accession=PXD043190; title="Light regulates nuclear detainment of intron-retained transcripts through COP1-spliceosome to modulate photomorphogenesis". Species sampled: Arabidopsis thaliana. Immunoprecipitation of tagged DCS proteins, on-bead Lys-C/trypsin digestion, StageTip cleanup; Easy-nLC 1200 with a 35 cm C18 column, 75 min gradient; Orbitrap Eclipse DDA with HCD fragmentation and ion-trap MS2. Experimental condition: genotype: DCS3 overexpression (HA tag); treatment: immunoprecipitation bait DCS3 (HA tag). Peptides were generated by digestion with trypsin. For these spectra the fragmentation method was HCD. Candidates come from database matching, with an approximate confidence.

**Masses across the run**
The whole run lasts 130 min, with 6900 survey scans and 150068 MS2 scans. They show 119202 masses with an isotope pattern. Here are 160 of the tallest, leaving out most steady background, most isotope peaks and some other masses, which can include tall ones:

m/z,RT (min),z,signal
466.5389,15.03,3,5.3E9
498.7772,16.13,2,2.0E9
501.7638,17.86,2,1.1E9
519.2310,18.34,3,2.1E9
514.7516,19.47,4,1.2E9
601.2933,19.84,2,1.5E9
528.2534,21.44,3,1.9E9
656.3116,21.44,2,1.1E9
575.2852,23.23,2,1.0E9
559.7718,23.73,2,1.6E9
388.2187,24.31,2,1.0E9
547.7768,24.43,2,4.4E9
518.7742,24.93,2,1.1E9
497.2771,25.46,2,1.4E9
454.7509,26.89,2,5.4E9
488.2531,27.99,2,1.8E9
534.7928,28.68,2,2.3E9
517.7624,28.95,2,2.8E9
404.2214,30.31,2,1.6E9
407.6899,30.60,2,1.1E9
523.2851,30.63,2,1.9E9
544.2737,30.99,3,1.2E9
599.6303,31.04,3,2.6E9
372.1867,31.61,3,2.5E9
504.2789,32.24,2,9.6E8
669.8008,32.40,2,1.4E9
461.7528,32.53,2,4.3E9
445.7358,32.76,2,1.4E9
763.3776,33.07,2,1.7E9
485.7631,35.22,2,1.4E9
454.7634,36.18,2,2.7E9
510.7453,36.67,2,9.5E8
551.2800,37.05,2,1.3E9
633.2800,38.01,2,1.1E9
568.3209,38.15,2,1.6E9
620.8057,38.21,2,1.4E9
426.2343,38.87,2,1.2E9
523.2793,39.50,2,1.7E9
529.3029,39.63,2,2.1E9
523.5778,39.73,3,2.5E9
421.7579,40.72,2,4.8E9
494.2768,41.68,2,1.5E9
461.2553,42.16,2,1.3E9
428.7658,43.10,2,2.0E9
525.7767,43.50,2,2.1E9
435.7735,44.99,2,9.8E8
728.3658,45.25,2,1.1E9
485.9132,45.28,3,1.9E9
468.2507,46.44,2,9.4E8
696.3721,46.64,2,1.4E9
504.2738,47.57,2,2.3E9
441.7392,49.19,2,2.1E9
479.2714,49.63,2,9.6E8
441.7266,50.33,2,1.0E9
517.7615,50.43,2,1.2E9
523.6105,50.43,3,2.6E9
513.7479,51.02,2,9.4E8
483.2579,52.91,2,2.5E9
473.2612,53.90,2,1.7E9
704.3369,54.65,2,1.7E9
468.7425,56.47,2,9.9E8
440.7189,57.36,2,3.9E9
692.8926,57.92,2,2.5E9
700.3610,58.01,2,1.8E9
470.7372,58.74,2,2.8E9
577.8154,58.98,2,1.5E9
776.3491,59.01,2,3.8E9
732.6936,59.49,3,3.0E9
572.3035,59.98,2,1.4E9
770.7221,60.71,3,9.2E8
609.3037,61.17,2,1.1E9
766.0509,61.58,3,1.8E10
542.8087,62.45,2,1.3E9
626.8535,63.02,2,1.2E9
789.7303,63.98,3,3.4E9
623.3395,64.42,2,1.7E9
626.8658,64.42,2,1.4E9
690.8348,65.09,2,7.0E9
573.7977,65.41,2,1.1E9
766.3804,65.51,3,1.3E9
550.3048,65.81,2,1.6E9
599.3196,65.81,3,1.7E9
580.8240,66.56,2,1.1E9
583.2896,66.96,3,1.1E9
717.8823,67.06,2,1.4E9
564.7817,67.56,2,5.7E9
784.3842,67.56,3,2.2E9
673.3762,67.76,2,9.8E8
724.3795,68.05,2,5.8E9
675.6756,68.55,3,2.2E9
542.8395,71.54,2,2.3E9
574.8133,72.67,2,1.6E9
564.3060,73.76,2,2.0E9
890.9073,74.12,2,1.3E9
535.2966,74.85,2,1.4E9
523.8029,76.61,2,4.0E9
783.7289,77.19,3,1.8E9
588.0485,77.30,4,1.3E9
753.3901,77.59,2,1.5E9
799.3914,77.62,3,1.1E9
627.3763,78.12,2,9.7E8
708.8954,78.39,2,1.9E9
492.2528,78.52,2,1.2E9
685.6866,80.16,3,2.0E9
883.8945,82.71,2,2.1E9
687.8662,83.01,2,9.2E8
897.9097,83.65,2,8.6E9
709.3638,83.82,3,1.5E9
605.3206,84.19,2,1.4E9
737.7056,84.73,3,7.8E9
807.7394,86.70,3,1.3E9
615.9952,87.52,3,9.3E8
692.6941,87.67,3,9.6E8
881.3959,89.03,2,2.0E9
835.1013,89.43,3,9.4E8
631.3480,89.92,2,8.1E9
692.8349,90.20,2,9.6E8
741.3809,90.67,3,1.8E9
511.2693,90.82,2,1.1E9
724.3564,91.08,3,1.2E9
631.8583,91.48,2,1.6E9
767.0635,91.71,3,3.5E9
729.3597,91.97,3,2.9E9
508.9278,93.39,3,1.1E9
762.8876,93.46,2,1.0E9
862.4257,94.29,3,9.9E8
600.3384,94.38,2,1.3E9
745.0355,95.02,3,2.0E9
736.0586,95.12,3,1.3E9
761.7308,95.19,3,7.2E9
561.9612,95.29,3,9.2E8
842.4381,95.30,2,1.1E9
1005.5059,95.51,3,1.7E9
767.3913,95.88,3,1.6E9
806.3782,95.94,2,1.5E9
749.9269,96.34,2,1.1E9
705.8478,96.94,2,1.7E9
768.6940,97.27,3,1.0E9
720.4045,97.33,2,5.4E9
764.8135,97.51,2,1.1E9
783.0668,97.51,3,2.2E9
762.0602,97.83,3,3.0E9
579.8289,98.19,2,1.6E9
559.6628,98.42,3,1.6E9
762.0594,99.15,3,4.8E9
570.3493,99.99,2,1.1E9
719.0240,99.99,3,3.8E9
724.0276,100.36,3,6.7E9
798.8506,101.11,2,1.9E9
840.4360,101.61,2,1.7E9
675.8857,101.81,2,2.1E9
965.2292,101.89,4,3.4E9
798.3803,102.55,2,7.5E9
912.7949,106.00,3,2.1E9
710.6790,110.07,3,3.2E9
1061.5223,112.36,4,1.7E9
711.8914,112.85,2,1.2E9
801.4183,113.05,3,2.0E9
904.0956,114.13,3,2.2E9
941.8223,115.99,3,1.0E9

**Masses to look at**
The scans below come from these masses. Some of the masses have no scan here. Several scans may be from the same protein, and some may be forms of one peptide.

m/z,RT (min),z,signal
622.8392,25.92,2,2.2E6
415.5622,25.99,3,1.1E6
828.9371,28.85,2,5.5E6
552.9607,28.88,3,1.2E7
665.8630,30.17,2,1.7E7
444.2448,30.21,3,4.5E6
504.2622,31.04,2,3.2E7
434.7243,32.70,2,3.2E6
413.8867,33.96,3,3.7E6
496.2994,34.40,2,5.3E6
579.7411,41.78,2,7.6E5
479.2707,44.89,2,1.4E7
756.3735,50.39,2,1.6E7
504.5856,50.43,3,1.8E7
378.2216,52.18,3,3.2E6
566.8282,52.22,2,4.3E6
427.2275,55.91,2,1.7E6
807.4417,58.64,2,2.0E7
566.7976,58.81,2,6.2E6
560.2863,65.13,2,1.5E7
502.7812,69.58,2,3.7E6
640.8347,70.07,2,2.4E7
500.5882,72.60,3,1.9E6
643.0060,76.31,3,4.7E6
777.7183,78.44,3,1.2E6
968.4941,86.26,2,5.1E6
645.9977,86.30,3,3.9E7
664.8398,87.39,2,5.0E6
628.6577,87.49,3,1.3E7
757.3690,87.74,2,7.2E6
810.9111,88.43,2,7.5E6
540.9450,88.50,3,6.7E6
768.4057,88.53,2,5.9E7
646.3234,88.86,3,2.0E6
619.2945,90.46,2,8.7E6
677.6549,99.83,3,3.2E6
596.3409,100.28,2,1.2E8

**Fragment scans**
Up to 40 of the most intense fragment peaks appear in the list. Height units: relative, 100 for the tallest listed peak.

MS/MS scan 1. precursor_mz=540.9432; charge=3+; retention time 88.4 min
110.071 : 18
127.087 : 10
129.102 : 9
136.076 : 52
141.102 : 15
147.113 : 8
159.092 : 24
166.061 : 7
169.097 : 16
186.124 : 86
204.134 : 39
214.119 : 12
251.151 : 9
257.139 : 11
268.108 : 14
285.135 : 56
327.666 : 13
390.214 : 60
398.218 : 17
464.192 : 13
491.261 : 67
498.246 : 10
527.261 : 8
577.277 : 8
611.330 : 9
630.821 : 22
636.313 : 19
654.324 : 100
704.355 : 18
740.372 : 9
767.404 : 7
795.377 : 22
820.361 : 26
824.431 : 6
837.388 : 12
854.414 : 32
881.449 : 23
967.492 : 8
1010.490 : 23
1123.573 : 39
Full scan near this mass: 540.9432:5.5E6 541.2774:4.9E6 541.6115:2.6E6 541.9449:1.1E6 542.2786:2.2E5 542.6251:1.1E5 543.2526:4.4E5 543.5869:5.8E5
Ions assigned: y5 (654.324), a2 (186.124), y4 (491.261), y3 (390.214), internal-FH (285.135), Imm-Y (136.076), y2 (204.134), y10 (1123.573), b8 (854.414), Imm-W (159.092), y8 (881.449), y9 (1010.490), y11++ (630.821), y5-H2O (636.313), Imm-H (110.071), y12++ (704.355), internal-FHL (398.218), y5++ (327.666), b2 (214.119), b8-NH3 (837.388), internal-FH-CO (257.139), b4 (498.246), internal-HL (251.151), b6 (740.372), b5 (611.330), y1-H2O (129.102), internal-FHLE (527.261), y1 (147.113), b9 (967.492), y6 (767.404), y7 (824.431)
Peptide: NVFHLEGGIYTWGK
Conf.: 99%
From: Rhodanese-like domain-containing protein 14, chloroplastic (At4g27700, Q94A65)

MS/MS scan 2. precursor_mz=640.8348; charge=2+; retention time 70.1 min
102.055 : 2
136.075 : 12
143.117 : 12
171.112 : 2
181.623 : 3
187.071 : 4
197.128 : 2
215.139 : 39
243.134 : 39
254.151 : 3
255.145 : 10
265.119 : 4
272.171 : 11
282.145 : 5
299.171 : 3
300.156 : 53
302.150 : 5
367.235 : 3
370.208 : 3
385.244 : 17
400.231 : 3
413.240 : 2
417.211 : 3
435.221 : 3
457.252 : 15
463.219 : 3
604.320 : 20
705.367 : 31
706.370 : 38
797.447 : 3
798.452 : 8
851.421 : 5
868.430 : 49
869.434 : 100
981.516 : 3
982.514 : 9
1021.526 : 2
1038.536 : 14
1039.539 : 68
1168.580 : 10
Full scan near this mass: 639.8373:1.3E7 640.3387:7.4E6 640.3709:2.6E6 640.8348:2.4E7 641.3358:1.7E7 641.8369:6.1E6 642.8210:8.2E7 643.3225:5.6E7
Ions assigned: b3 (300.156), y7 (868.430), b2 (243.134), a2 (215.139), y6 (705.367), y5 (604.320), a4 (385.244), y4 (457.252), y9 (1038.536), Imm-Y (136.075), internal-GI-CO (143.117), y2 (272.171), y2-NH3 (255.145), b3-H2O (282.145), internal-EG (187.071), internal-YT (265.119), y8 (981.516), internal-GIYT (435.221), y3 (400.231), internal-EGIY (463.219), b4 (413.240), Imm-E (102.055), internal-GI (171.112)
Peptide: LEGIYTFGQPR
Conf.: 99%
From: hypothetical protein (AT9943_LOCUS3214, A0A7G2E0W2)

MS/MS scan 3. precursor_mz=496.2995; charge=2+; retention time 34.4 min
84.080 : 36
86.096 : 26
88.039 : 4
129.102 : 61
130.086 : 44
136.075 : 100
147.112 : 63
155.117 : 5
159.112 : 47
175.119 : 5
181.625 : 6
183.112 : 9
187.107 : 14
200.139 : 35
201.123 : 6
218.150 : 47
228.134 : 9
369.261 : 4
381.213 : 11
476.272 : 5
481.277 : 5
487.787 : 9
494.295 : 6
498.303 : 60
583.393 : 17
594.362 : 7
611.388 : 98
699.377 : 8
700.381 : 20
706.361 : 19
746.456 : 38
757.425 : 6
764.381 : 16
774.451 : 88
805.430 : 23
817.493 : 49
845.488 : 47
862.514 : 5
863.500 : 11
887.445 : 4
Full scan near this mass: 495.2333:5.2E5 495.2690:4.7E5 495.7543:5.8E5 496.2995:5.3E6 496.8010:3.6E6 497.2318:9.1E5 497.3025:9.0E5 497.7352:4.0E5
Ions assigned: Imm-Y (136.075), b5 (611.388), b6 (774.451), y1 (147.112), y1-H2O (129.102), b4 (498.303), a7 (817.493), y2 (218.150), b7 (845.488), y1-NH3 (130.086), a6 (746.456), Imm-K-NH3 (84.080), y2-H2O (200.139), Imm-L/I (86.096), a5 (583.393), y3 (381.213), parent-NH3++ (487.787), b5-NH3 (594.362), y2-NH3 (201.123), y4 (494.295), b6-NH3 (757.425), b4-NH3 (481.277), b3 (369.261)
Peptide: RLVELYAK
Conf.: 99%
From: L-ascorbate peroxidase 3 (APX3, Q42564)

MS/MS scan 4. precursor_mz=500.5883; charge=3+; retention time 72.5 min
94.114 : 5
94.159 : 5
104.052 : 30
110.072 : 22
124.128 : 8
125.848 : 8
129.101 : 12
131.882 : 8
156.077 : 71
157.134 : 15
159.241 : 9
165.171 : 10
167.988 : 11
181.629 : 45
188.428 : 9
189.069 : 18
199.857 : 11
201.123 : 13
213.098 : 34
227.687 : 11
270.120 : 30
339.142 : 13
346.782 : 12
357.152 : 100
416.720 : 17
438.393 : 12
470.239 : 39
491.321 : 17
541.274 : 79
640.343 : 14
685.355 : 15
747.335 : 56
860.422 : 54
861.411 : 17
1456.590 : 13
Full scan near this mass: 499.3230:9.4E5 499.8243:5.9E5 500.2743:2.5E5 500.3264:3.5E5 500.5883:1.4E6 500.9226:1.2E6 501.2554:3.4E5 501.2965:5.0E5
Ions assigned: y4 (357.152), y6 (541.274), y1 (156.077), b7 (747.335), b8 (860.422), y5 (470.239), y2 (213.098), Imm-M (104.052), y3 (270.120), Imm-H (110.072), b2 (189.069), y7 (640.343), y4-H2O (339.142), internal-LS (201.123)
Peptide: MGLSDKDIVALSGGH
Conf.: 99%
From: L-ascorbate peroxidase 3 (APX3, Q42564)

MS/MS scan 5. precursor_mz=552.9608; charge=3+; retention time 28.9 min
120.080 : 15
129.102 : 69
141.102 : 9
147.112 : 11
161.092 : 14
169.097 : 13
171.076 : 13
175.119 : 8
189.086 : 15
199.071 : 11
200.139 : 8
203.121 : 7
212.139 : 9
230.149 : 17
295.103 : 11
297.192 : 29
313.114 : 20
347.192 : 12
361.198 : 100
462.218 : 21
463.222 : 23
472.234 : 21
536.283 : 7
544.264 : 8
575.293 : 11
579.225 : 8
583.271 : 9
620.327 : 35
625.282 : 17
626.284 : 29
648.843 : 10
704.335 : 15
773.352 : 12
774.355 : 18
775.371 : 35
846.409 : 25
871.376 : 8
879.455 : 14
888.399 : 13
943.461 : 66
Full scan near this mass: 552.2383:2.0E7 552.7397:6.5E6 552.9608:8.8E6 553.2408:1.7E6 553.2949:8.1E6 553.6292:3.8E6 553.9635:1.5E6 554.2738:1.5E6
Ions assigned: y2 (361.198), y8 (943.461), y11++ (620.327), y6 (775.371), internal-KPA (297.192), y7 (846.409), y8++ (472.234), internal-TK (230.149), b2 (189.086), y5 (704.335), a2 (161.092), internal-PA (169.097), b2-H2O (171.076), y4 (575.293), b13++ (648.843), internal-TK-H2O (212.139), internal-PAAEVD (583.271), internal-PA-CO (141.102), y1 (175.119), internal-AK (200.139), y9++ (536.283)
Peptide: TSTKPAKPAAEVDWR
Conf.: 99%
From: Rhodanese-like domain-containing protein 14, chloroplastic (At4g27700, Q94A65)

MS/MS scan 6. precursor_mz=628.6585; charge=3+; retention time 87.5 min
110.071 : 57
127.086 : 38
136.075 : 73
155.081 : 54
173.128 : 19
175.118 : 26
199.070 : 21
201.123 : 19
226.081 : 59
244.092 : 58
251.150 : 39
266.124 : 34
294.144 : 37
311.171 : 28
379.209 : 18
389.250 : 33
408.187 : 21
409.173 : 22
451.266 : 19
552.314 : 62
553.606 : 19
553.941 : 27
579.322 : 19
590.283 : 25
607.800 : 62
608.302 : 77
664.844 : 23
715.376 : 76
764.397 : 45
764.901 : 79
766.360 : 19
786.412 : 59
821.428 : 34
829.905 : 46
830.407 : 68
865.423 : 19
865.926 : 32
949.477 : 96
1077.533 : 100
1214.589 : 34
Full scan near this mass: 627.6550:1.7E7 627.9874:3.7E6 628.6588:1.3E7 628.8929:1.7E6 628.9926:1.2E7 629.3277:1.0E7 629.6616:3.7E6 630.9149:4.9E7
Ions assigned: y8 (1077.533), y7 (949.477), y12++ isotope (764.901), y9++ isotope (608.302), y5 (715.376), Imm-Y (136.075), y9++ (607.800), y4 (552.314), b2-H2O (226.081), y6 (786.412), b2 (244.092), Imm-H (110.071), y12++ (764.397), internal-LH (251.150), y9 (1214.589), internal-HQ (266.124), y3 (389.250), y1 (175.118), internal-IS-CO (173.128), internal-IS (201.123), internal-SLLH (451.266), internal-LHQ (379.209)
Peptide: ENISLLHQYAYYTIR
Conf.: 99%
From: hypothetical protein (AT9943_LOCUS3214, A0A7G2E0W2)

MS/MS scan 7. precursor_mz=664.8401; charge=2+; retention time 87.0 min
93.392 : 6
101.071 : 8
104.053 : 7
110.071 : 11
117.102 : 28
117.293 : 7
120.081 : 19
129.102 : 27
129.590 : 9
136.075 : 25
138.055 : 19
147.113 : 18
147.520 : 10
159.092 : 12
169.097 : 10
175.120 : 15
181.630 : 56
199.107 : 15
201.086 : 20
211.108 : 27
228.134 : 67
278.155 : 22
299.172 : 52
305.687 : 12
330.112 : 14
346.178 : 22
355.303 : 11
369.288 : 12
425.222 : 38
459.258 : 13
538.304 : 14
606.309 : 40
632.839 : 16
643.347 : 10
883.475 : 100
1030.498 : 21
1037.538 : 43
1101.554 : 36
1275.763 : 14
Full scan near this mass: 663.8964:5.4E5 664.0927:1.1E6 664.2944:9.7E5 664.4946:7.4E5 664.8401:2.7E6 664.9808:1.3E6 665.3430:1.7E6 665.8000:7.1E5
Ions assigned: y7 (883.475), b2 (228.134), b3 (299.172), y10-H2O++ (606.309), y3 (425.222), y9 (1101.554), y1-H2O (129.102), b2-NH3 (211.108), internal-PTF (346.178), y2 (278.155), y8 (1030.498), Imm-F (120.081), y1 (147.113), parent-CH4SO++ (632.839), internal-PT (199.107), y4 (538.304), internal-PTFI (459.258), Imm-Q (101.071), Imm-M (104.053)
Peptide: VQAM[Oxidation]PTFIFMK
Conf.: 99%
From: Thioredoxin H3 (TRX3, Q42403)

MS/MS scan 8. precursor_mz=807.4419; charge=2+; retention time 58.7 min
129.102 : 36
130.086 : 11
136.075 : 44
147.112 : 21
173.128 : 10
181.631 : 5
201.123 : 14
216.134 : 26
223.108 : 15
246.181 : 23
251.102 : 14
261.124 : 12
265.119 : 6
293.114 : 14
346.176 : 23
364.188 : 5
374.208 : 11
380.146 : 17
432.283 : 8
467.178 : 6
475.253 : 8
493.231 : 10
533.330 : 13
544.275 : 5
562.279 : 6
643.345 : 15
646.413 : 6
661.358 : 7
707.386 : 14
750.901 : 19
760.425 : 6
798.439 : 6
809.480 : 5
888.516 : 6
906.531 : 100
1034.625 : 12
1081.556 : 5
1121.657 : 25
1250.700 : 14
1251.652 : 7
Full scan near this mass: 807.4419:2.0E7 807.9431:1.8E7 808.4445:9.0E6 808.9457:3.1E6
Ions assigned: y8 (906.531), Imm-Y (136.075), y1-H2O (129.102), internal-SK (216.134), y10 (1121.657), b3-H2O (346.176), y2 (246.181), y1 (147.112), y13++ (750.901), internal-SYE (380.146), internal-SY-CO (223.108), internal-YE (293.114), b2 (201.123), y12++ (707.386), internal-SY (251.102), y11 (1250.700), y5 (533.330), y9 (1034.625), internal-PY (261.124), y1-NH3 (130.086), internal-PYI (374.208), b4 (493.231), a2 (173.128), internal-PYIT (475.253), y4 (432.283), internal-PYITSV (661.358), y6 (646.413), y8-H2O (888.516), internal-YE-CO (265.119), parent-H2O++ (798.439), internal-SYES (467.178), y7 (809.480), b3 (364.188), b9 (1081.556)
Peptide: ISYESKPYITSVVK
Conf.: 99%
From: hypothetical protein (AT9943_LOCUS3214, A0A7G2E0W2)

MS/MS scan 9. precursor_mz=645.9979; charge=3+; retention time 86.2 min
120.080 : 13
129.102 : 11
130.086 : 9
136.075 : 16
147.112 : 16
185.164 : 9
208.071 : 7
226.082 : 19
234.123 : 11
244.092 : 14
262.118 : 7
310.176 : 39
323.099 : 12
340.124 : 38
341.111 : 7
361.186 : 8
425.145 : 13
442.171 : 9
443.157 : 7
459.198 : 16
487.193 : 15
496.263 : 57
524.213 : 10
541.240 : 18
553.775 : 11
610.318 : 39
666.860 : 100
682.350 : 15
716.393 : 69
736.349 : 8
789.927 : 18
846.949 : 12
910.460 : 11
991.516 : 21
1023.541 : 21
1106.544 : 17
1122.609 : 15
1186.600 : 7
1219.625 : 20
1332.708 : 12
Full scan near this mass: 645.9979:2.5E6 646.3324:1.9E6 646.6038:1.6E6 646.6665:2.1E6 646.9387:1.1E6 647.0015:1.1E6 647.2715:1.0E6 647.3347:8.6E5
Ions assigned: y11++ (666.860), y12++ (716.393), y8++ (496.263), y2 (310.176), y10++ (610.318), b3-H2O (340.124), y8 (991.516), y10 (1219.625), b2-H2O (226.082), y13++ (789.927), y9 (1106.544), Imm-Y (136.075), y1 (147.112), b4-H2O (487.193), b2 (244.092), Imm-F (120.080), y14++ (846.949), y11 (1332.708), y9++ (553.775), y1-H2O (129.102), internal-NF-CO (234.123), y1-NH3 (130.086), internal-NFV (361.186), y6 (736.349), b3-NH3 (341.111), internal-NF (262.118)
Peptide: ENNFVILDVRPEAEYK
Conf.: 99%
From: Rhodanese-like domain-containing protein 14, chloroplastic (At4g27700, Q94A65)

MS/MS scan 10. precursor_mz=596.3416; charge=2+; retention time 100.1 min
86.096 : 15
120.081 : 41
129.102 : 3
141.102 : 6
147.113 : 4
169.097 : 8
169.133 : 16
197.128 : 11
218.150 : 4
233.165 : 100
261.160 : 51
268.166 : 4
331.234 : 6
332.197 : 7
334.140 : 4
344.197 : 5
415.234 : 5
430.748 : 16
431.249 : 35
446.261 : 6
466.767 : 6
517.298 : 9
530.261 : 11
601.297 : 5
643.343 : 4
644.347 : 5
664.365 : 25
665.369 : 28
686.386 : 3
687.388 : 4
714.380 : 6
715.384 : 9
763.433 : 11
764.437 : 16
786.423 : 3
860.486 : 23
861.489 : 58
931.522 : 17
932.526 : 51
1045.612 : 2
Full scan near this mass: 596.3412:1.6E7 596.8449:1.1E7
Ions assigned: a2 (233.165), b2 (261.160), Imm-F (120.081), y6 (664.365), y8 (860.486), y9 (931.522), internal-PV-CO (169.133), y8++ (430.748), Imm-L/I (86.096), internal-PV (197.128), internal-PVFAD (530.261), y7 (763.433), y5 (517.298), internal-AP (169.097), b3 (332.197), y3 (331.234), y4 (446.261), internal-AP-CO (141.102), internal-PVF (344.197), internal-APVF (415.234), internal-FAD (334.140), y1 (147.113), y2 (218.150), internal-PVFADL (643.343), internal-APV (268.166), y1-H2O (129.102)
Peptide: FIAPVFADLAK
Conf.: 99%
From: Thioredoxin H3 (TRX3, Q42403)

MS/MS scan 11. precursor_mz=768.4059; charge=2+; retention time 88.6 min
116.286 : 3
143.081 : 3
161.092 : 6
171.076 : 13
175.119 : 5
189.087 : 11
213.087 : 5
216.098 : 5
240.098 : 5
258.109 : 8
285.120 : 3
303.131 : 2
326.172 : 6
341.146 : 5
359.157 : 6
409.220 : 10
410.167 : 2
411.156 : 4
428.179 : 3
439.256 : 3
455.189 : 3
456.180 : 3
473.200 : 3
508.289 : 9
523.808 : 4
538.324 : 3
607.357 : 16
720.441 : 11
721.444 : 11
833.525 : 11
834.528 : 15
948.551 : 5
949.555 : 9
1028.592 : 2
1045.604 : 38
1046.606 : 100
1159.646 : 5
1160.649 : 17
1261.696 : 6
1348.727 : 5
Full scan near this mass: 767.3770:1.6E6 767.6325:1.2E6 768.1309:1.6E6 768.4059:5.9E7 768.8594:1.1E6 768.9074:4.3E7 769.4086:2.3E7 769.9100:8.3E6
Ions assigned: y9 (1045.604), y5 (607.357), b2-H2O (171.076), y7 (833.525), y6 (720.441), b2 (189.087), y3 (409.220), y4 (508.289), b3-H2O (258.109), internal-PDL (326.172), a2 (161.092), b4-H2O (359.157), y8 (948.551), internal-PD (213.087), y10 (1159.646), y1 (175.119), internal-TN (216.098), b5-H2O (473.200), internal-STN-H2O (285.120), internal-PDLI (439.256), internal-PDLIV (538.324), internal-TNPD (428.179), internal-STN (303.131)
Peptide: TSSTNPDLIVVSFR
Conf.: 99%
From: hypothetical protein (AT9943_LOCUS3214, A0A7G2E0W2)

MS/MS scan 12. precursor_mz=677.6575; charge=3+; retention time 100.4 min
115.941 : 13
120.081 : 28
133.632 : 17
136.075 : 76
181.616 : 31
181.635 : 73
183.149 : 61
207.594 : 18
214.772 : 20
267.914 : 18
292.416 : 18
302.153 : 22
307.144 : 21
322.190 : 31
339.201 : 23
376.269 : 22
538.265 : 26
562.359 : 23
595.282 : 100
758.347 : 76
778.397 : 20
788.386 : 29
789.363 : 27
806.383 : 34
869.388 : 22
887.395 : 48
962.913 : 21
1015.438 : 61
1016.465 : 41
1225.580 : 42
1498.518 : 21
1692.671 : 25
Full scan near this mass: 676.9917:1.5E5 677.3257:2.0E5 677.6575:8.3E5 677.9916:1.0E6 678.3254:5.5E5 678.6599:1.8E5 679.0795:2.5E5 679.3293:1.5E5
Ions assigned: y5 (595.282), Imm-Y (136.075), y6 (758.347), y8 (1015.438), y7 (887.395), y10 (1225.580), b9 (806.383), y2 (322.190), b9-H2O (788.386), Imm-F (120.081), y4 (538.265), internal-PIQ (339.201), y7-H2O (869.388)
Peptide: GGGYGPGFIPIQEYGSEFR
Conf.: 90%
From: OVARIAN TUMOR DOMAIN-containing deubiquitinating enzyme 3 (OTU3, Q8GYW0)

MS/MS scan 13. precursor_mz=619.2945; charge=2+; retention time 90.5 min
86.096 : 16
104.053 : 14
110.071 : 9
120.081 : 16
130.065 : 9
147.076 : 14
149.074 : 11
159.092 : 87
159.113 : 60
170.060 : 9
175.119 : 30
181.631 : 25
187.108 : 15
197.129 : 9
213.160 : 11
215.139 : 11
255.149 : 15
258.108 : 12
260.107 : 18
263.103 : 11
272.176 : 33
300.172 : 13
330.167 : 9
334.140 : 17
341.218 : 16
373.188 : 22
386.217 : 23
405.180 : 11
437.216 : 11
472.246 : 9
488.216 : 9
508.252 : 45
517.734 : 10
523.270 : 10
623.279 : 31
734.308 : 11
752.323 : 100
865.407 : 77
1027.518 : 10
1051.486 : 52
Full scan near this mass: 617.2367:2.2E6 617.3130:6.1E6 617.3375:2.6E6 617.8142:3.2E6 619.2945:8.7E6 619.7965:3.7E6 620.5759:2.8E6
Ions assigned: y6 (752.323), Imm-W (159.092), y7 (865.407), a2 (159.113), y8 (1051.486), y4 (508.252), internal-WL-CO (272.176), y5 (623.279), y1 (175.119), b3 (373.188), internal-DAF (334.140), Imm-F (120.081), Imm-L/I (86.096), b2 (187.108), internal-WL (300.172), y6-H2O (734.308), internal-FD (263.103), y3 (437.216), y8-NH3++ (517.734)
Peptide: SVWLEDAFDR
Conf.: 99%
From: Stromal processing peptidase, chloroplastic (SPP, Q9FIH8)

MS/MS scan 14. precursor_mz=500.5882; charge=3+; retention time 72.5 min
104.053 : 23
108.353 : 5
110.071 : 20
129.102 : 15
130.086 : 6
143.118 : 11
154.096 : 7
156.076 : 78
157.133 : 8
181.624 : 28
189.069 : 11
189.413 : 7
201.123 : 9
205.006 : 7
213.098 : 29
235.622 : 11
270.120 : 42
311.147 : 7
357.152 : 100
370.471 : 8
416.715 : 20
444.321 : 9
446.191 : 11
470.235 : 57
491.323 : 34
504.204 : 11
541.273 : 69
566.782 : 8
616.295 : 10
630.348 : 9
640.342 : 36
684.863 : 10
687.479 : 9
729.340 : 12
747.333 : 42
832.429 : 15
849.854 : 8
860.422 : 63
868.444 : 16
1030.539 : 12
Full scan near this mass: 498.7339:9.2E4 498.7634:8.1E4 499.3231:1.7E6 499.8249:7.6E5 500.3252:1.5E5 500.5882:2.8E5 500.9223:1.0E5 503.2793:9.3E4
The same precursor as scan 4 and at about the same time. The peaks in common include that scan's b8, y1, y2, y3, y4, y5, y6 and y7.
Ions assigned: y4 (357.152), y1 (156.076), y6 (541.273), b8 (860.422), y5 (470.235), b7 (747.333), y3 (270.120), y7 (640.342), y2 (213.098), Imm-M (104.053), Imm-H (110.071), y9 (868.444), a8 (832.429), internal-SDKD (446.191), b2 (189.069), y5++ (235.622), y14++ (684.863), internal-LS (201.123)
Peptide: MGLSDKDIVALSGGH
Conf.: 99%
From: L-ascorbate peroxidase 3 (APX3, Q42564)

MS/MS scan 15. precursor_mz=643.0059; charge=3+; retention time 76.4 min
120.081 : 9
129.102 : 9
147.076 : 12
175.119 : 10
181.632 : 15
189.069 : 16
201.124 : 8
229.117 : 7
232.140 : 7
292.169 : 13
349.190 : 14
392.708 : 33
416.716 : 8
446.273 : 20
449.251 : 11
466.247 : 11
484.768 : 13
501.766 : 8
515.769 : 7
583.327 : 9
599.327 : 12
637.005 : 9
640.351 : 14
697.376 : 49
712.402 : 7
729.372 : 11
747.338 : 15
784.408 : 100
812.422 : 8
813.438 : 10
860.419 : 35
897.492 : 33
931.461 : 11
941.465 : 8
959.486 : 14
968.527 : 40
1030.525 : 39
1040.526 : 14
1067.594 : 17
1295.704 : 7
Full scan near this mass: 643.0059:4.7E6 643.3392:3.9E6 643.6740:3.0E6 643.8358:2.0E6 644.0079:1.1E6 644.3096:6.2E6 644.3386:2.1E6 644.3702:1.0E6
Against scan 4, this peptide measures about 427.25 Da heavier. Recurring here: that scan's b2, b7 and b8. Moved by the same mass: scan 4's y1 to 583.327 (y5 here), y2 to 640.351 (y6 here), y3 to 697.376 (y7 here), y4 to 784.408 (y8 here), y5 to 897.492 (y9 here).
Ions assigned: y8 (784.408), y7 (697.376), y10 (968.527), b10 (1030.525), b8 (860.419), y8++ (392.708), y9 (897.492), y4 (446.273), y11 (1067.594), b2 (189.069), b7 (747.338), y6 (640.351), y7++ (349.190), b9 (959.486), y10++ (484.768), y5++ (292.169), y18+++ (599.327), y9++ (449.251), y16++ (813.438), y1 (175.119), y5 (583.327), parent-H2O+++ (637.005), internal-LS (201.124), b9-H2O (941.465), internal-DI (229.117), b10++ (515.769), y2 (232.140), y14++ (712.402), y13 (1295.704)
Peptide: MGLSDKDIVALSGGHTLGR
Conf.: 99%
From: L-ascorbate peroxidase 3 (APX3, Q42564)

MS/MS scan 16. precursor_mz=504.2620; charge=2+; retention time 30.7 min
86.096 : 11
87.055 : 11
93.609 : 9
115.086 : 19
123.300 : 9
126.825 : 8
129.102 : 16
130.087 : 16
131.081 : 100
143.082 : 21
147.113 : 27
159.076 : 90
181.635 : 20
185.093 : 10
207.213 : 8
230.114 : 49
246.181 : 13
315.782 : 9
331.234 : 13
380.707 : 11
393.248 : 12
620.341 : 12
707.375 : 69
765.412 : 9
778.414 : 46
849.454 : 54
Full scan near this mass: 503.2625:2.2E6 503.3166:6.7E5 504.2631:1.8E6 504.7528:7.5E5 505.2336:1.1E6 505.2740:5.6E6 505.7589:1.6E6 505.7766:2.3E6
Ions assigned: a2 (131.081), b2 (159.076), y7 (707.375), y9 (849.454), b3 (230.114), y8 (778.414), y1 (147.113), internal-AA (143.082), internal-AA-CO (115.086), y1-H2O (129.102), y1-NH3 (130.087), y3 (331.234), y6 (620.341), Imm-L/I (86.096), y8-H2O++ (380.707)
Peptide: SAAASSMAALK
Conf.: 99%
From: ATP-citrate synthase beta chain protein 1 (ACLB-1, Q9C522) (or a close relative)

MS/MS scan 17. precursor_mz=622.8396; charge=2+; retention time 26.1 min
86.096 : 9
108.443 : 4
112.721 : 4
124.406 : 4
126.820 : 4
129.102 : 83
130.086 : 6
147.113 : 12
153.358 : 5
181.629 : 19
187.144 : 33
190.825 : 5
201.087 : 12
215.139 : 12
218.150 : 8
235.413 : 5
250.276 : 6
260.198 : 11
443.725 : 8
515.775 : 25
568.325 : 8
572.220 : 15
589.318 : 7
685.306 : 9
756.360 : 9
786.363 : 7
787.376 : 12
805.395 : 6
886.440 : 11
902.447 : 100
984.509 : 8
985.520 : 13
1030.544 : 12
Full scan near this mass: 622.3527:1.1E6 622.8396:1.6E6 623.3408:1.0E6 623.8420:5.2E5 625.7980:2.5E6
Ions assigned: y8 (902.447), y1-H2O (129.102), a2 (187.144), y9++ (515.775), internal-PTDEE (572.220), y1 (147.113), y9 (1030.544), b2 (215.139), Imm-L/I (86.096), internal-PTDEEI (685.306), y2 (218.150), y5 (589.318), y7 (805.395), y1-NH3 (130.086)
Peptide: TLKPTDEEIAK
Conf.: 99%
From: Diacylglycerol O-acyltransferase 2 (DGAT2, Q9ASU1)

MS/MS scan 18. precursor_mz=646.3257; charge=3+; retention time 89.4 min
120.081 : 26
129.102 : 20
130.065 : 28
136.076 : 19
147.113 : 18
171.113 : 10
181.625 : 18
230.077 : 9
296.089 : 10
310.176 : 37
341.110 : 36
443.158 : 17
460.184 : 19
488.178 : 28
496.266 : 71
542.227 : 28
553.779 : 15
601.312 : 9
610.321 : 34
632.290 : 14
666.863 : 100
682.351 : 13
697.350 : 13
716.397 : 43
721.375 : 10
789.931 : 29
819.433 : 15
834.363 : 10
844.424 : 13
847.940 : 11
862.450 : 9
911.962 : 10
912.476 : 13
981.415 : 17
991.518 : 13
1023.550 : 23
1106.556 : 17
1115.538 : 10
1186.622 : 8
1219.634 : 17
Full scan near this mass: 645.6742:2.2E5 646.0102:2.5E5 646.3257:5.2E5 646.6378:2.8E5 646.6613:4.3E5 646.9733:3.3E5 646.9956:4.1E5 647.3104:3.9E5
Compared with scan 9, this peptide measures about 0.98 Da heavier. Recurring here: scan 9's y8++, y9, y9++, y10, y10++, y11++, y12++ and y13++.
Ions assigned: y11++ (666.863), y8++ (496.266), y12++ (716.397), y2 (310.176), b3-H2O (341.110), y10++ (610.321), y13++ (789.931), b4-H2O (488.178), Imm-F (120.081), y1-H2O (129.102), Imm-Y (136.076), y1 (147.113), y9 (1106.556), y10 (1219.634), y9++ (553.779), y8 (991.518), b10++ (601.312), internal-N[Deamidated]N (230.077)
Peptide: EN[Deamidated]NFVILDVRPEAEYK
Conf.: 55%
Other contenders: ENN[Deamidated]FVILDVRPEAEYK (45%)
From: Rhodanese-like domain-containing protein 14, chloroplastic (At4g27700, Q94A65)

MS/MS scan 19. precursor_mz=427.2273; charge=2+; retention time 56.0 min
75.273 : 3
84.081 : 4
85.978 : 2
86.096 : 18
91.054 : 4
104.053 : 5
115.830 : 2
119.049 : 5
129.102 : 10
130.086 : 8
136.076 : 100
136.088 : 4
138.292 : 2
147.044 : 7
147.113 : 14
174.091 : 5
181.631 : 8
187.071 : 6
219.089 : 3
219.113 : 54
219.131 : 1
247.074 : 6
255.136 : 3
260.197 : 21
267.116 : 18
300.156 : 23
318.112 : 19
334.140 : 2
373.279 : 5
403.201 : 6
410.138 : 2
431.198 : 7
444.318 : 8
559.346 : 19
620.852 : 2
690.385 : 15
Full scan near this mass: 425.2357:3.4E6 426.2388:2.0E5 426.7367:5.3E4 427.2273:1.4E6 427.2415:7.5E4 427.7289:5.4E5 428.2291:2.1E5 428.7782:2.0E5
Ions assigned: Imm-Y (136.076), internal-DAL (300.156), y2 (260.197), internal-MDA (318.112), y5 (559.346), Imm-L/I (86.096), a2 (267.116), y6 (690.385), y1 (147.113), y1-H2O (129.102), y4 (444.318), y1-NH3 (130.086), internal-MDAL (431.198), internal-DA (187.071), internal-MD (247.074), Imm-M (104.053), y3 (373.279), Imm-K-NH3 (84.081), b3 (410.138)
Peptide: YMDALLK
Conf.: 99%
From: Stromal processing peptidase, chloroplastic (SPP, Q9FIH8)

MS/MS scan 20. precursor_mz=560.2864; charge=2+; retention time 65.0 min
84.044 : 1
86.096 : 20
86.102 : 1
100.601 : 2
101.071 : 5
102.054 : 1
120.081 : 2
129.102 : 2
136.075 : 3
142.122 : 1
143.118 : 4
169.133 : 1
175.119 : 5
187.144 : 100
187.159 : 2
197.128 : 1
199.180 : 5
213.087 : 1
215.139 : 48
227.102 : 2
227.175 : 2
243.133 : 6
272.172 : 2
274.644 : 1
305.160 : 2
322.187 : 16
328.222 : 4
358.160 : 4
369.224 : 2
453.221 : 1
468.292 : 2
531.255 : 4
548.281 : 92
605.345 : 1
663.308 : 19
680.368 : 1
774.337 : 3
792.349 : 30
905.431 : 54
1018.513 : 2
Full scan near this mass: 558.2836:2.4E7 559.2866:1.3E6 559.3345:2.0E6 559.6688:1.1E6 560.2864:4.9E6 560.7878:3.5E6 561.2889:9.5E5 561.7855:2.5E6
Ions assigned: a2 (187.144), y4 (548.281), y7 (905.431), b2 (215.139), y6 (792.349), Imm-L/I (86.096), y5 (663.308), y2 (322.187), internal-LE (243.133), y1 (175.119), internal-LL-CO (199.180), internal-LED (358.160), b3 (328.222), y4-NH3 (531.255), y6-H2O (774.337), y2-NH3 (305.160), internal-LL (227.175), internal-PE (227.102), y8 (1018.513), Imm-F (120.081), y4++ (274.644), internal-DP (213.087), Imm-E-H2O (84.044), b2-H2O (197.128), Imm-E (102.054), y7++ (453.221)
Peptide: TLLEDPEFR
Conf.: 99%
From: L-ascorbate peroxidase 3 (APX3, Q42564)

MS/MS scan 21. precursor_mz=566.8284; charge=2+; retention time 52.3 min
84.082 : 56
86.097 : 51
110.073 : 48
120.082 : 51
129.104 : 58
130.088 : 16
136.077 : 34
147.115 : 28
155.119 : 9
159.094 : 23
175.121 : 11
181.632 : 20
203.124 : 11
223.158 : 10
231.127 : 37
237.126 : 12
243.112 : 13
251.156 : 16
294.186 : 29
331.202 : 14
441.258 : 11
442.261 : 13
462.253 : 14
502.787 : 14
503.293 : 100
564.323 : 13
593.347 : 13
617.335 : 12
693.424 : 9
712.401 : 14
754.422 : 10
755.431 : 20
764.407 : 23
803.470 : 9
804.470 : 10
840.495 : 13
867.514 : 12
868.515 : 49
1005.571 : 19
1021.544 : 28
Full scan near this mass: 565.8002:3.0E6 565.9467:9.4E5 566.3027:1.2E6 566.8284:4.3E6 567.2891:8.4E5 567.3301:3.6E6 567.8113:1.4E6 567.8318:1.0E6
Ions assigned: y1-H2O (129.104), Imm-K-NH3 (84.082), Imm-L/I (86.097), Imm-F (120.082), Imm-H (110.073), y2 (294.186), y1 (147.115), y1-NH3 (130.088), y8++ (502.787), b5 (593.347), y7 (867.514), y3 (441.258), y6 (754.422)
Peptide: KHLDVVFFK
Conf.: 99%
From: Thioredoxin H3 (TRX3, Q42403)

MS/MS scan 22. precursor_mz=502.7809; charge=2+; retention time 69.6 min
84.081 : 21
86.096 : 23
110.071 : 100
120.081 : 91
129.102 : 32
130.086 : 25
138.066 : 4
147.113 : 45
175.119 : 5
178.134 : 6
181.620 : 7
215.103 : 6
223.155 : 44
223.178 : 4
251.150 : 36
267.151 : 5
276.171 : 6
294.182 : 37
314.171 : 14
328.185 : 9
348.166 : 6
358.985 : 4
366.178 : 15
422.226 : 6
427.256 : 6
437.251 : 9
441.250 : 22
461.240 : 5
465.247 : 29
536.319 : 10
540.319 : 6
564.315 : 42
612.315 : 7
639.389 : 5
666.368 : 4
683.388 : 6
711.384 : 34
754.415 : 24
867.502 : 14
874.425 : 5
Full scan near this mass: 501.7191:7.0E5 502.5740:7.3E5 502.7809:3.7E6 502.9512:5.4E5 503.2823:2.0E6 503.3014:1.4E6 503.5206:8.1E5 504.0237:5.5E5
Against scan 21, this peptide measures about 128.10 Da lighter. Shared peaks include scan 21's y1, y2, y3, y6 and y7. Moved by the same mass: scan 21's b5 to 465.247 (b4 here).
Ions assigned: Imm-H (110.071), Imm-F (120.081), y1 (147.113), a2 (223.155), b5 (564.315), y2 (294.182), b2 (251.150), b6 (711.384), y1-H2O (129.102), b4 (465.247), y1-NH3 (130.086), y6 (754.415), Imm-L/I (86.096), y3 (441.250), Imm-K-NH3 (84.081), b3 (366.178), y7 (867.502), internal-DVV (314.171), a5 (536.319), a4 (437.251), internal-LDV (328.185), y4 (540.319), y2-H2O (276.171), internal-DV (215.103), b3-H2O (348.166), a6 (683.388), internal-LDVV (427.256), y5 (639.389), internal-DVVF (461.240)
Peptide: HLDVVFFK
Conf.: 99%
From: Thioredoxin H3 (TRX3, Q42403)

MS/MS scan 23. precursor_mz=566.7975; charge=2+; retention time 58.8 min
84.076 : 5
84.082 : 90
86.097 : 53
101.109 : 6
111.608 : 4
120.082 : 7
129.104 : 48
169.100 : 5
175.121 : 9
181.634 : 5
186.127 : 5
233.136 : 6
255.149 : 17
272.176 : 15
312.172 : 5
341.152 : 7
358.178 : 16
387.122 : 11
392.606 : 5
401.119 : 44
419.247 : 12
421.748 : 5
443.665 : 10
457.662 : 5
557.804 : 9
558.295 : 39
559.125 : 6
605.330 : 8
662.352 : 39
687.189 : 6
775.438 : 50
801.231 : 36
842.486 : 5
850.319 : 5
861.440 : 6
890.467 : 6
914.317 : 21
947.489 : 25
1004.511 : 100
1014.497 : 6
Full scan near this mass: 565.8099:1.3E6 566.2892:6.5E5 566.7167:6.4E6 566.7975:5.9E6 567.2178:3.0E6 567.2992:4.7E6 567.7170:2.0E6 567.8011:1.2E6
Ions assigned: y9 (1004.511), Imm-K-NH3 (84.082), Imm-L/I (86.097), y6 (775.438), y5 (662.352), parent-NH3++ (558.295), y8 (947.489), y2-NH3 (255.149), b4 (358.178), y2 (272.176), y3 (419.247), parent-H2O++ (557.804), y1 (175.121), y4 (605.330), b4-NH3 (341.152), Imm-F (120.082), b8 (861.440), a1 (101.109), y7 (890.467), b2 (186.127), b2-NH3 (169.100)
Peptide: KGGDLGWFPR
Conf.: 99%
From: Peptidyl-prolyl cis-trans isomerase (At1g26550, A0A178WE75)

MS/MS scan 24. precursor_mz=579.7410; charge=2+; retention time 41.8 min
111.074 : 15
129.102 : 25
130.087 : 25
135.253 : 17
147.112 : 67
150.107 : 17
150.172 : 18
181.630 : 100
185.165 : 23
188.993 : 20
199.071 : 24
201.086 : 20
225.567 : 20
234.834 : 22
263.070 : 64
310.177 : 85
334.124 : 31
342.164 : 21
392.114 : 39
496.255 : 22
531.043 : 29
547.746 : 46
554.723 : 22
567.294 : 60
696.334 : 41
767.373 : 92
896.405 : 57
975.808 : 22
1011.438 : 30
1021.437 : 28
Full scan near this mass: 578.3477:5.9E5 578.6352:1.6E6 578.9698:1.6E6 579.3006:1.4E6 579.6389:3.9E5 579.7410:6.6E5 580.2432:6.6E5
Ions assigned: y6 (767.373), y2 (310.177), y1 (147.112), b2 (263.070), y4 (567.294), y7 (896.405), parent-CH4SO++ (547.746), y5 (696.334), b3 (392.114), y8 (1011.438), y1-NH3 (130.087), y1-H2O (129.102), b2-CH4SO (199.071), y3 (496.255), internal-EA (201.086)
Peptide: M[Oxidation]DEAEAWYK
Conf.: 99%
From: Small ribosomal subunit protein mS78 (rPPR3a) (At1g55890, Q9LG23)

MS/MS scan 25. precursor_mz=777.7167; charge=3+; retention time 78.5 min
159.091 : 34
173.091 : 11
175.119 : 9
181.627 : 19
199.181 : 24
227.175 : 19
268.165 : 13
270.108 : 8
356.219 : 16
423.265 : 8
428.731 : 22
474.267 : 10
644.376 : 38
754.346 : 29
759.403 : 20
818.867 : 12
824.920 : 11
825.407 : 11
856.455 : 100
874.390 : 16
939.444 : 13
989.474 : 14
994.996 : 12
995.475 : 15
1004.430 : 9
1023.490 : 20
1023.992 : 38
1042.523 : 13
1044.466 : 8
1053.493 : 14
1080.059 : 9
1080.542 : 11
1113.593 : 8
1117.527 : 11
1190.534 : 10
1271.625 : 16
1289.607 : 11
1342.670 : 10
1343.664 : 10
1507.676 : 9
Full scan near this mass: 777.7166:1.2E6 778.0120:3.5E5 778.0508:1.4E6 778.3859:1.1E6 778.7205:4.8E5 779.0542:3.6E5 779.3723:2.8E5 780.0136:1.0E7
Ions assigned: y8 (856.455), y20++ isotope (1023.992), y6 (644.376), Imm-W (159.091), y8++ (428.731), y20++ (1023.490), y7 (759.403), y12 (1271.625), b10 (989.474), y9 (1042.523), b3-H2O (268.165), y19++ (994.996), b2 (173.091), b14 (1289.607), b12 (1117.527), y4 (474.267), y13 isotope (1343.664), y13 (1342.670), y1 (175.119), internal-GPD (270.108)
Peptide: ATLGPDEPHAAGTAWPDGIVAER
Conf.: 99%
From: Stromal processing peptidase, chloroplastic (SPP, Q9FIH8)

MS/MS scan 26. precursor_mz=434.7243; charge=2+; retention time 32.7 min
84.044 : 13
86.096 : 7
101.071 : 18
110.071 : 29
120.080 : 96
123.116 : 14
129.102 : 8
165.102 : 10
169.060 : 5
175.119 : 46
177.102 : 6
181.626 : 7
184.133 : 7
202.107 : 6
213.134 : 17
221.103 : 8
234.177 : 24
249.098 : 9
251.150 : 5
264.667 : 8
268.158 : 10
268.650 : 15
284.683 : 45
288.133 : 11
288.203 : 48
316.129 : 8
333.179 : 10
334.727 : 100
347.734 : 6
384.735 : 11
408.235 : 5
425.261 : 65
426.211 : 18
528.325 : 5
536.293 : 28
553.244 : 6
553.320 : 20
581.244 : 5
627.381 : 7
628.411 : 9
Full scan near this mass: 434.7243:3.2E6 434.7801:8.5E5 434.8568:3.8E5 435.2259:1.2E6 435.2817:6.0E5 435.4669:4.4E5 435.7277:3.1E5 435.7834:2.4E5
Ions assigned: Imm-F (120.080), y3 (425.261), y2 (288.203), y1 (175.119), Imm-H (110.071), y4-NH3 (536.293), y4 (553.320), parent-NH3++ (426.211), Imm-Q (101.071), y4-NH3++ (268.650), a1 (84.044), a3 (288.133), b3 (316.129), Imm-L/I (86.096), b5 (581.244), b2 (169.060), internal-HL (251.150), y3-NH3 (408.235)
Peptide: [Gln->pyro-Glu]-QGFQHLR
Conf.: 99%
From: L-ascorbate peroxidase 3 (APX3, Q42564)

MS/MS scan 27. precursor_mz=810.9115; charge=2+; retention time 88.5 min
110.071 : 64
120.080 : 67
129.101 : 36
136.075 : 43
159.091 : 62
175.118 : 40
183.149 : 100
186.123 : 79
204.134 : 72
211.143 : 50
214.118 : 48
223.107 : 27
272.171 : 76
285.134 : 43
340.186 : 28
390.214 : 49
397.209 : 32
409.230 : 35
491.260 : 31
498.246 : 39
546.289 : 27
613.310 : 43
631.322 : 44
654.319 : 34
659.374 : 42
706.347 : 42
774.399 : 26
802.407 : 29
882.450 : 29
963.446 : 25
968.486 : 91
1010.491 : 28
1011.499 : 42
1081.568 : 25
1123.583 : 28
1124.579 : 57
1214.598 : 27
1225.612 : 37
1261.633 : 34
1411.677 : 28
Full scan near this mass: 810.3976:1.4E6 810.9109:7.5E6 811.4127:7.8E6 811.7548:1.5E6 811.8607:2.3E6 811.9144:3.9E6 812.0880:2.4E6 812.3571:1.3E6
The same neutral mass as scan 1, at another charge and at about the same time. Recurring here: scan 1's b2, b4, y2, y3, y4, y5, y9 and y10.
Ions assigned: a2 (186.123), y2 (204.134), Imm-F (120.080), Imm-H (110.071), Imm-W (159.091), y3 (390.214), b2 (214.118), Imm-Y (136.075), b4 (498.246), y1-H2O (129.101), y5 (654.319), y4 (491.260), y9 (1010.491), y10 (1123.583)
Peptide: NVFHLEGGIYTWGK
Conf.: 99%
From: Rhodanese-like domain-containing protein 14, chloroplastic (At4g27700, Q94A65)

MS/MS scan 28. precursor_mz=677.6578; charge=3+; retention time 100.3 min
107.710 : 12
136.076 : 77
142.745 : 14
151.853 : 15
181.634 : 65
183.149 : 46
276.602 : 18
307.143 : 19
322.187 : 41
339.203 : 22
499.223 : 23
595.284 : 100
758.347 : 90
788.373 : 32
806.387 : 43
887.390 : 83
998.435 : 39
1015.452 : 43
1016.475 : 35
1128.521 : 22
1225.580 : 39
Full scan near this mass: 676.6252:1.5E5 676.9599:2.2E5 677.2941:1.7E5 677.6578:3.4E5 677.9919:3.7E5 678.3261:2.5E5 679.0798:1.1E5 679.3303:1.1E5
Same precursor as scan 12 and at about the same time. Shared peaks include scan 12's b9, y2, y5, y6, y7, y8 and y10.
Ions assigned: y5 (595.284), y6 (758.347), y7 (887.390), Imm-Y (136.076), b9 (806.387), y8 (1015.452), y2 (322.187), y8-NH3 (998.435), y10 (1225.580), b9-H2O (788.373), y8-H2O++ (499.223), y9 (1128.521), internal-PIQ (339.203)
Peptide: GGGYGPGFIPIQEYGSEFR
Conf.: 90%
From: OVARIAN TUMOR DOMAIN-containing deubiquitinating enzyme 3 (OTU3, Q8GYW0)

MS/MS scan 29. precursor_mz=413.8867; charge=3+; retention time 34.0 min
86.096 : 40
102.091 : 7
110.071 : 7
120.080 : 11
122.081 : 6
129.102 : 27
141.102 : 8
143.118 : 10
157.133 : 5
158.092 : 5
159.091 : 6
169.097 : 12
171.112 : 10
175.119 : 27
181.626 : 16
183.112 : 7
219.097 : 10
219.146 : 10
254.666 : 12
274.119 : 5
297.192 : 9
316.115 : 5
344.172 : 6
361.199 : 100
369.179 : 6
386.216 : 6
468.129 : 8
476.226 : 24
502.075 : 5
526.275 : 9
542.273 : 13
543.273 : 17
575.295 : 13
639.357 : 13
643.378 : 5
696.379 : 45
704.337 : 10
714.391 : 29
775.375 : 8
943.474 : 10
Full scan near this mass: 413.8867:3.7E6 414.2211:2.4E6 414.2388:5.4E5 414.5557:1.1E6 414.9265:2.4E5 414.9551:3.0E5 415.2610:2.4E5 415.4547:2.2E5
Compared with scan 5, this peptide measures about 417.22 Da lighter. Recurring here: scan 5's y1, y2, y4, y5 and y6.
Ions assigned: y2 (361.199), y1 (175.119), y3 (476.226), y4 (575.295), b2 (169.097), y5 (704.337), b3 (297.192), a2 (141.102), y6 (775.375), Imm-W (159.091), internal-PAAE (369.179), y2-NH3 (344.172), y1-NH3 (158.092)
Peptide: PAKPAAEVDWR
Conf.: 99%
From: Rhodanese-like domain-containing protein 14, chloroplastic (At4g27700, Q94A65)

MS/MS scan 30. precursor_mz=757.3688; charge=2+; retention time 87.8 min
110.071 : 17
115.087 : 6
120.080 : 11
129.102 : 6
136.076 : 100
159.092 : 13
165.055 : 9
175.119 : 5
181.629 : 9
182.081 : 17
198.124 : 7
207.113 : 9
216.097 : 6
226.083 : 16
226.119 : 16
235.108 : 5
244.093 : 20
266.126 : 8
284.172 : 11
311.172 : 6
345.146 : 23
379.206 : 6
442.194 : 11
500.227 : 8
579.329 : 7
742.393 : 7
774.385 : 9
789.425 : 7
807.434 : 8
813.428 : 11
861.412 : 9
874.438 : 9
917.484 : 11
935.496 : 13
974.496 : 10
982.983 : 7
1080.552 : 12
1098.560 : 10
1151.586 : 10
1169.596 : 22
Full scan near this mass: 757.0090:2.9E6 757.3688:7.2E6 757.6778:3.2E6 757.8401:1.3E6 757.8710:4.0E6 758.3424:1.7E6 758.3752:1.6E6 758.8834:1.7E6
Compared with scan 6, the neutral mass is about 370.23 Da lighter. Recurring here: that scan's b2. Moved by the same mass: that scan's y4 to 182.081 (y1 here), y5 to 345.146 (y2 here).
Ions assigned: Imm-Y (136.076), y2 (345.146), b10 (1169.596), b2 (244.093), Imm-H (110.071), y1 (182.081), b2-H2O (226.083), b8 (935.496), b9-H2O (1080.552), b8-H2O (917.484), b10-H2O (1151.586), b9 (1098.560), internal-YA-CO (207.113), b7 (807.434), internal-HQ (266.126), internal-HQYA (500.227), b7-H2O (789.425), internal-LHQ (379.206), a2 (216.097), internal-YA (235.108)
Peptide: ENISLLHQYAYY
Conf.: 99%
From: hypothetical protein (AT9943_LOCUS3214, A0A7G2E0W2)

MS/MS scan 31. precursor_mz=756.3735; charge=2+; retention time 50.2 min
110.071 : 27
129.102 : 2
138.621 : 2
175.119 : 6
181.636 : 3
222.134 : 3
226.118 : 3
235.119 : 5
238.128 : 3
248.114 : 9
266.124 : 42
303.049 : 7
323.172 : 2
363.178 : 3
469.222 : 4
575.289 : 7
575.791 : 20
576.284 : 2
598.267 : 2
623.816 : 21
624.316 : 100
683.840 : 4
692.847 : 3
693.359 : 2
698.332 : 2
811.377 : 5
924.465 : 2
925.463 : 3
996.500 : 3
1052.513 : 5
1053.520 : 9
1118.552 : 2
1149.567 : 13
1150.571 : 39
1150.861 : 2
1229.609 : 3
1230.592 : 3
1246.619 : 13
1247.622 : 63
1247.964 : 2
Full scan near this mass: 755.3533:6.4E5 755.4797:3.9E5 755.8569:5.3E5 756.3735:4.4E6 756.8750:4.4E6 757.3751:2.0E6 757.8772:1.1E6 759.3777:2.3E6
Ions assigned: b3 (266.124), Imm-H (110.071), y11++ (623.816), y11 (1246.619), y10 (1149.567), b3-H2O (248.114), y10++ (575.289), y1 (175.119), y6 (811.377), y9 (1052.513), y12-NH3++ (683.840), y3 (469.222), a3 (238.128), y11-NH3 (1229.609), b4 (363.178), internal-PGA (226.118), y4 (598.267), internal-PPGA (323.172), y7 (924.465)
Peptide: AGHPPGAINVEMYR
Conf.: 99%
From: Rhodanese-like domain-containing protein 14, chloroplastic (At4g27700, Q94A65)

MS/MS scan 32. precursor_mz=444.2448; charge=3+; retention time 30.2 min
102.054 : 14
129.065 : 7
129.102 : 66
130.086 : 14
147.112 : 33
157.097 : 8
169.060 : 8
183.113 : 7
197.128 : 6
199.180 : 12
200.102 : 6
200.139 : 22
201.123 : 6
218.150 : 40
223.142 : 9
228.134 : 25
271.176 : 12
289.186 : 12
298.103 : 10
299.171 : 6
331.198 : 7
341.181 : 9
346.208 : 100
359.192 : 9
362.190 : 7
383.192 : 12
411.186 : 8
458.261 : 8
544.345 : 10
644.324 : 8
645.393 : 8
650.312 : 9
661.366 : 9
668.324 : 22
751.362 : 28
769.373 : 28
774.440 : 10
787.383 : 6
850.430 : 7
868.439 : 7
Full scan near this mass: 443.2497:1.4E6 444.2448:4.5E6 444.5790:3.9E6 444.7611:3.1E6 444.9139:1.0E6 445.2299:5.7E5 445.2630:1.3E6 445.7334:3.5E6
Ions assigned: y4 (346.208), y1-H2O (129.102), y2 (218.150), y1 (147.112), b7-H2O (769.373), internal-VGA (228.134), y2-H2O (200.139), b6-H2O (668.324), a1 (102.054), y1-NH3 (130.086), y3 (289.186), y3-H2O (271.176), y6 (544.345), b3-H2O (298.103), y8 (774.440), y5++ (223.142), internal-KET (359.192), internal-KET-H2O (341.181), b4-H2O (411.186), b2-H2O (169.060), y7 (645.393), internal-VG (157.097), internal-KETV (458.261), internal-GA (129.065), b8-H2O (868.439), b7 (787.383), internal-VGAA (299.171), internal-GAA (200.102), y2-NH3 (201.123)
Peptide: EGEIKETVVGAAK
Conf.: 99%
From: Thioredoxin H3 (TRX3, Q42403)

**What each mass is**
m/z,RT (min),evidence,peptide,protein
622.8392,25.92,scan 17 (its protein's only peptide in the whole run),TLKPTDEEIAK,DGAT2 (rests on one peptide)
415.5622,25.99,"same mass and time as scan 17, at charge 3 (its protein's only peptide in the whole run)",TLKPTDEEIAK,DGAT2 (rests on one peptide)
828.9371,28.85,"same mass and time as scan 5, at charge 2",TSTKPAKPAAEVDWR,At4g27700
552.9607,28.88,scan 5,TSTKPAKPAAEVDWR,At4g27700
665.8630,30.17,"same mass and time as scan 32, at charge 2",EGEIKETVVGAAK,TRX3
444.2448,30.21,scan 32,EGEIKETVVGAAK,TRX3
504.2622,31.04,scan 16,SAAASSMAALK,ACLB-1 (or a close relative)
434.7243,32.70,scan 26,[Gln->pyro-Glu]-QGFQHLR,APX3
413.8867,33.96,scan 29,PAKPAAEVDWR,At4g27700
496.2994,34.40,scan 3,RLVELYAK,APX3
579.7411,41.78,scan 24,M[Oxidation]DEAEAWYK,At1g55890
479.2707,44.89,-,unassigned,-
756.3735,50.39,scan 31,AGHPPGAINVEMYR,At4g27700
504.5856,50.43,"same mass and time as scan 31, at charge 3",AGHPPGAINVEMYR,At4g27700
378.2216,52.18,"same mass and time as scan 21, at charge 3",KHLDVVFFK,TRX3
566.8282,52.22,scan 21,KHLDVVFFK,TRX3
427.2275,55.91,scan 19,YMDALLK,SPP
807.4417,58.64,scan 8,ISYESKPYITSVVK,hypothetical protein (A0A7G2E0W2)
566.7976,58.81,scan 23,KGGDLGWFPR,Peptidyl-prolyl cis-trans isomerase (A0A178WE75)
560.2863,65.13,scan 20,TLLEDPEFR,APX3
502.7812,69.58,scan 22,HLDVVFFK,TRX3
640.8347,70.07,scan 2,LEGIYTFGQPR,hypothetical protein (A0A7G2E0W2)
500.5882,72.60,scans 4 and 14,MGLSDKDIVALSGGH,APX3
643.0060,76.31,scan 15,MGLSDKDIVALSGGHTLGR,APX3
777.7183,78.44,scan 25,ATLGPDEPHAAGTAWPDGIVAER,SPP
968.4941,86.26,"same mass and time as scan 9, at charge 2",ENNFVILDVRPEAEYK,At4g27700
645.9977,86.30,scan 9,ENNFVILDVRPEAEYK,At4g27700
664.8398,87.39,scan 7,VQAM[Oxidation]PTFIFMK,TRX3
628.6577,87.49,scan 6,ENISLLHQYAYYTIR,hypothetical protein (A0A7G2E0W2)
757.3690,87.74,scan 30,ENISLLHQYAYY,hypothetical protein (A0A7G2E0W2)
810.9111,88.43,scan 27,NVFHLEGGIYTWGK,At4g27700
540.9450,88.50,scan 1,NVFHLEGGIYTWGK,At4g27700
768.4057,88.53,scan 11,TSSTNPDLIVVSFR,hypothetical protein (A0A7G2E0W2)
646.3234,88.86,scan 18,EN[Deamidated]NFVILDVRPEAEYK (site uncertain),At4g27700
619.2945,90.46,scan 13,SVWLEDAFDR,SPP
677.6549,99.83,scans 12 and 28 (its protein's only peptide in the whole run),GGGYGPGFIPIQEYGSEFR,OTU3 (rests on one peptide)
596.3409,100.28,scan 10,FIAPVFADLAK,TRX3

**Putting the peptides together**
- Scans 1, 5, 9, 18, 27, 29 and 31: 5 peptides of Rhodanese-like domain-containing protein 14, chloroplastic (At4g27700, Q94A65). These scans cover residues 49-63, 88-117 and 200-213 of its 224 residues.
- Scans 2, 6, 8, 11 and 30: 5 peptides of hypothetical protein (AT9943_LOCUS3214, A0A7G2E0W2). These scans cover residues 154-167, 234-247, 292-306 and 352-362 of its 516 residues.
- Scans 3, 4, 14, 15, 20 and 26: 5 peptides of L-ascorbate peroxidase 3 (APX3, Q42564). These scans cover residues 134-140, 146-164 and 207-223 of its 287 residues.
- Scans 7, 10, 21, 22 and 32: 5 peptides of Thioredoxin H3 (TRX3, Q42403). These scans cover residues 44-63 and 78-101 of its 118 residues.
- Scans 13, 19 and 25: 3 peptides of Stromal processing peptidase, chloroplastic (SPP, Q9FIH8). These scans cover residues 144-166, 594-600 and 874-883 of its 1265 residues.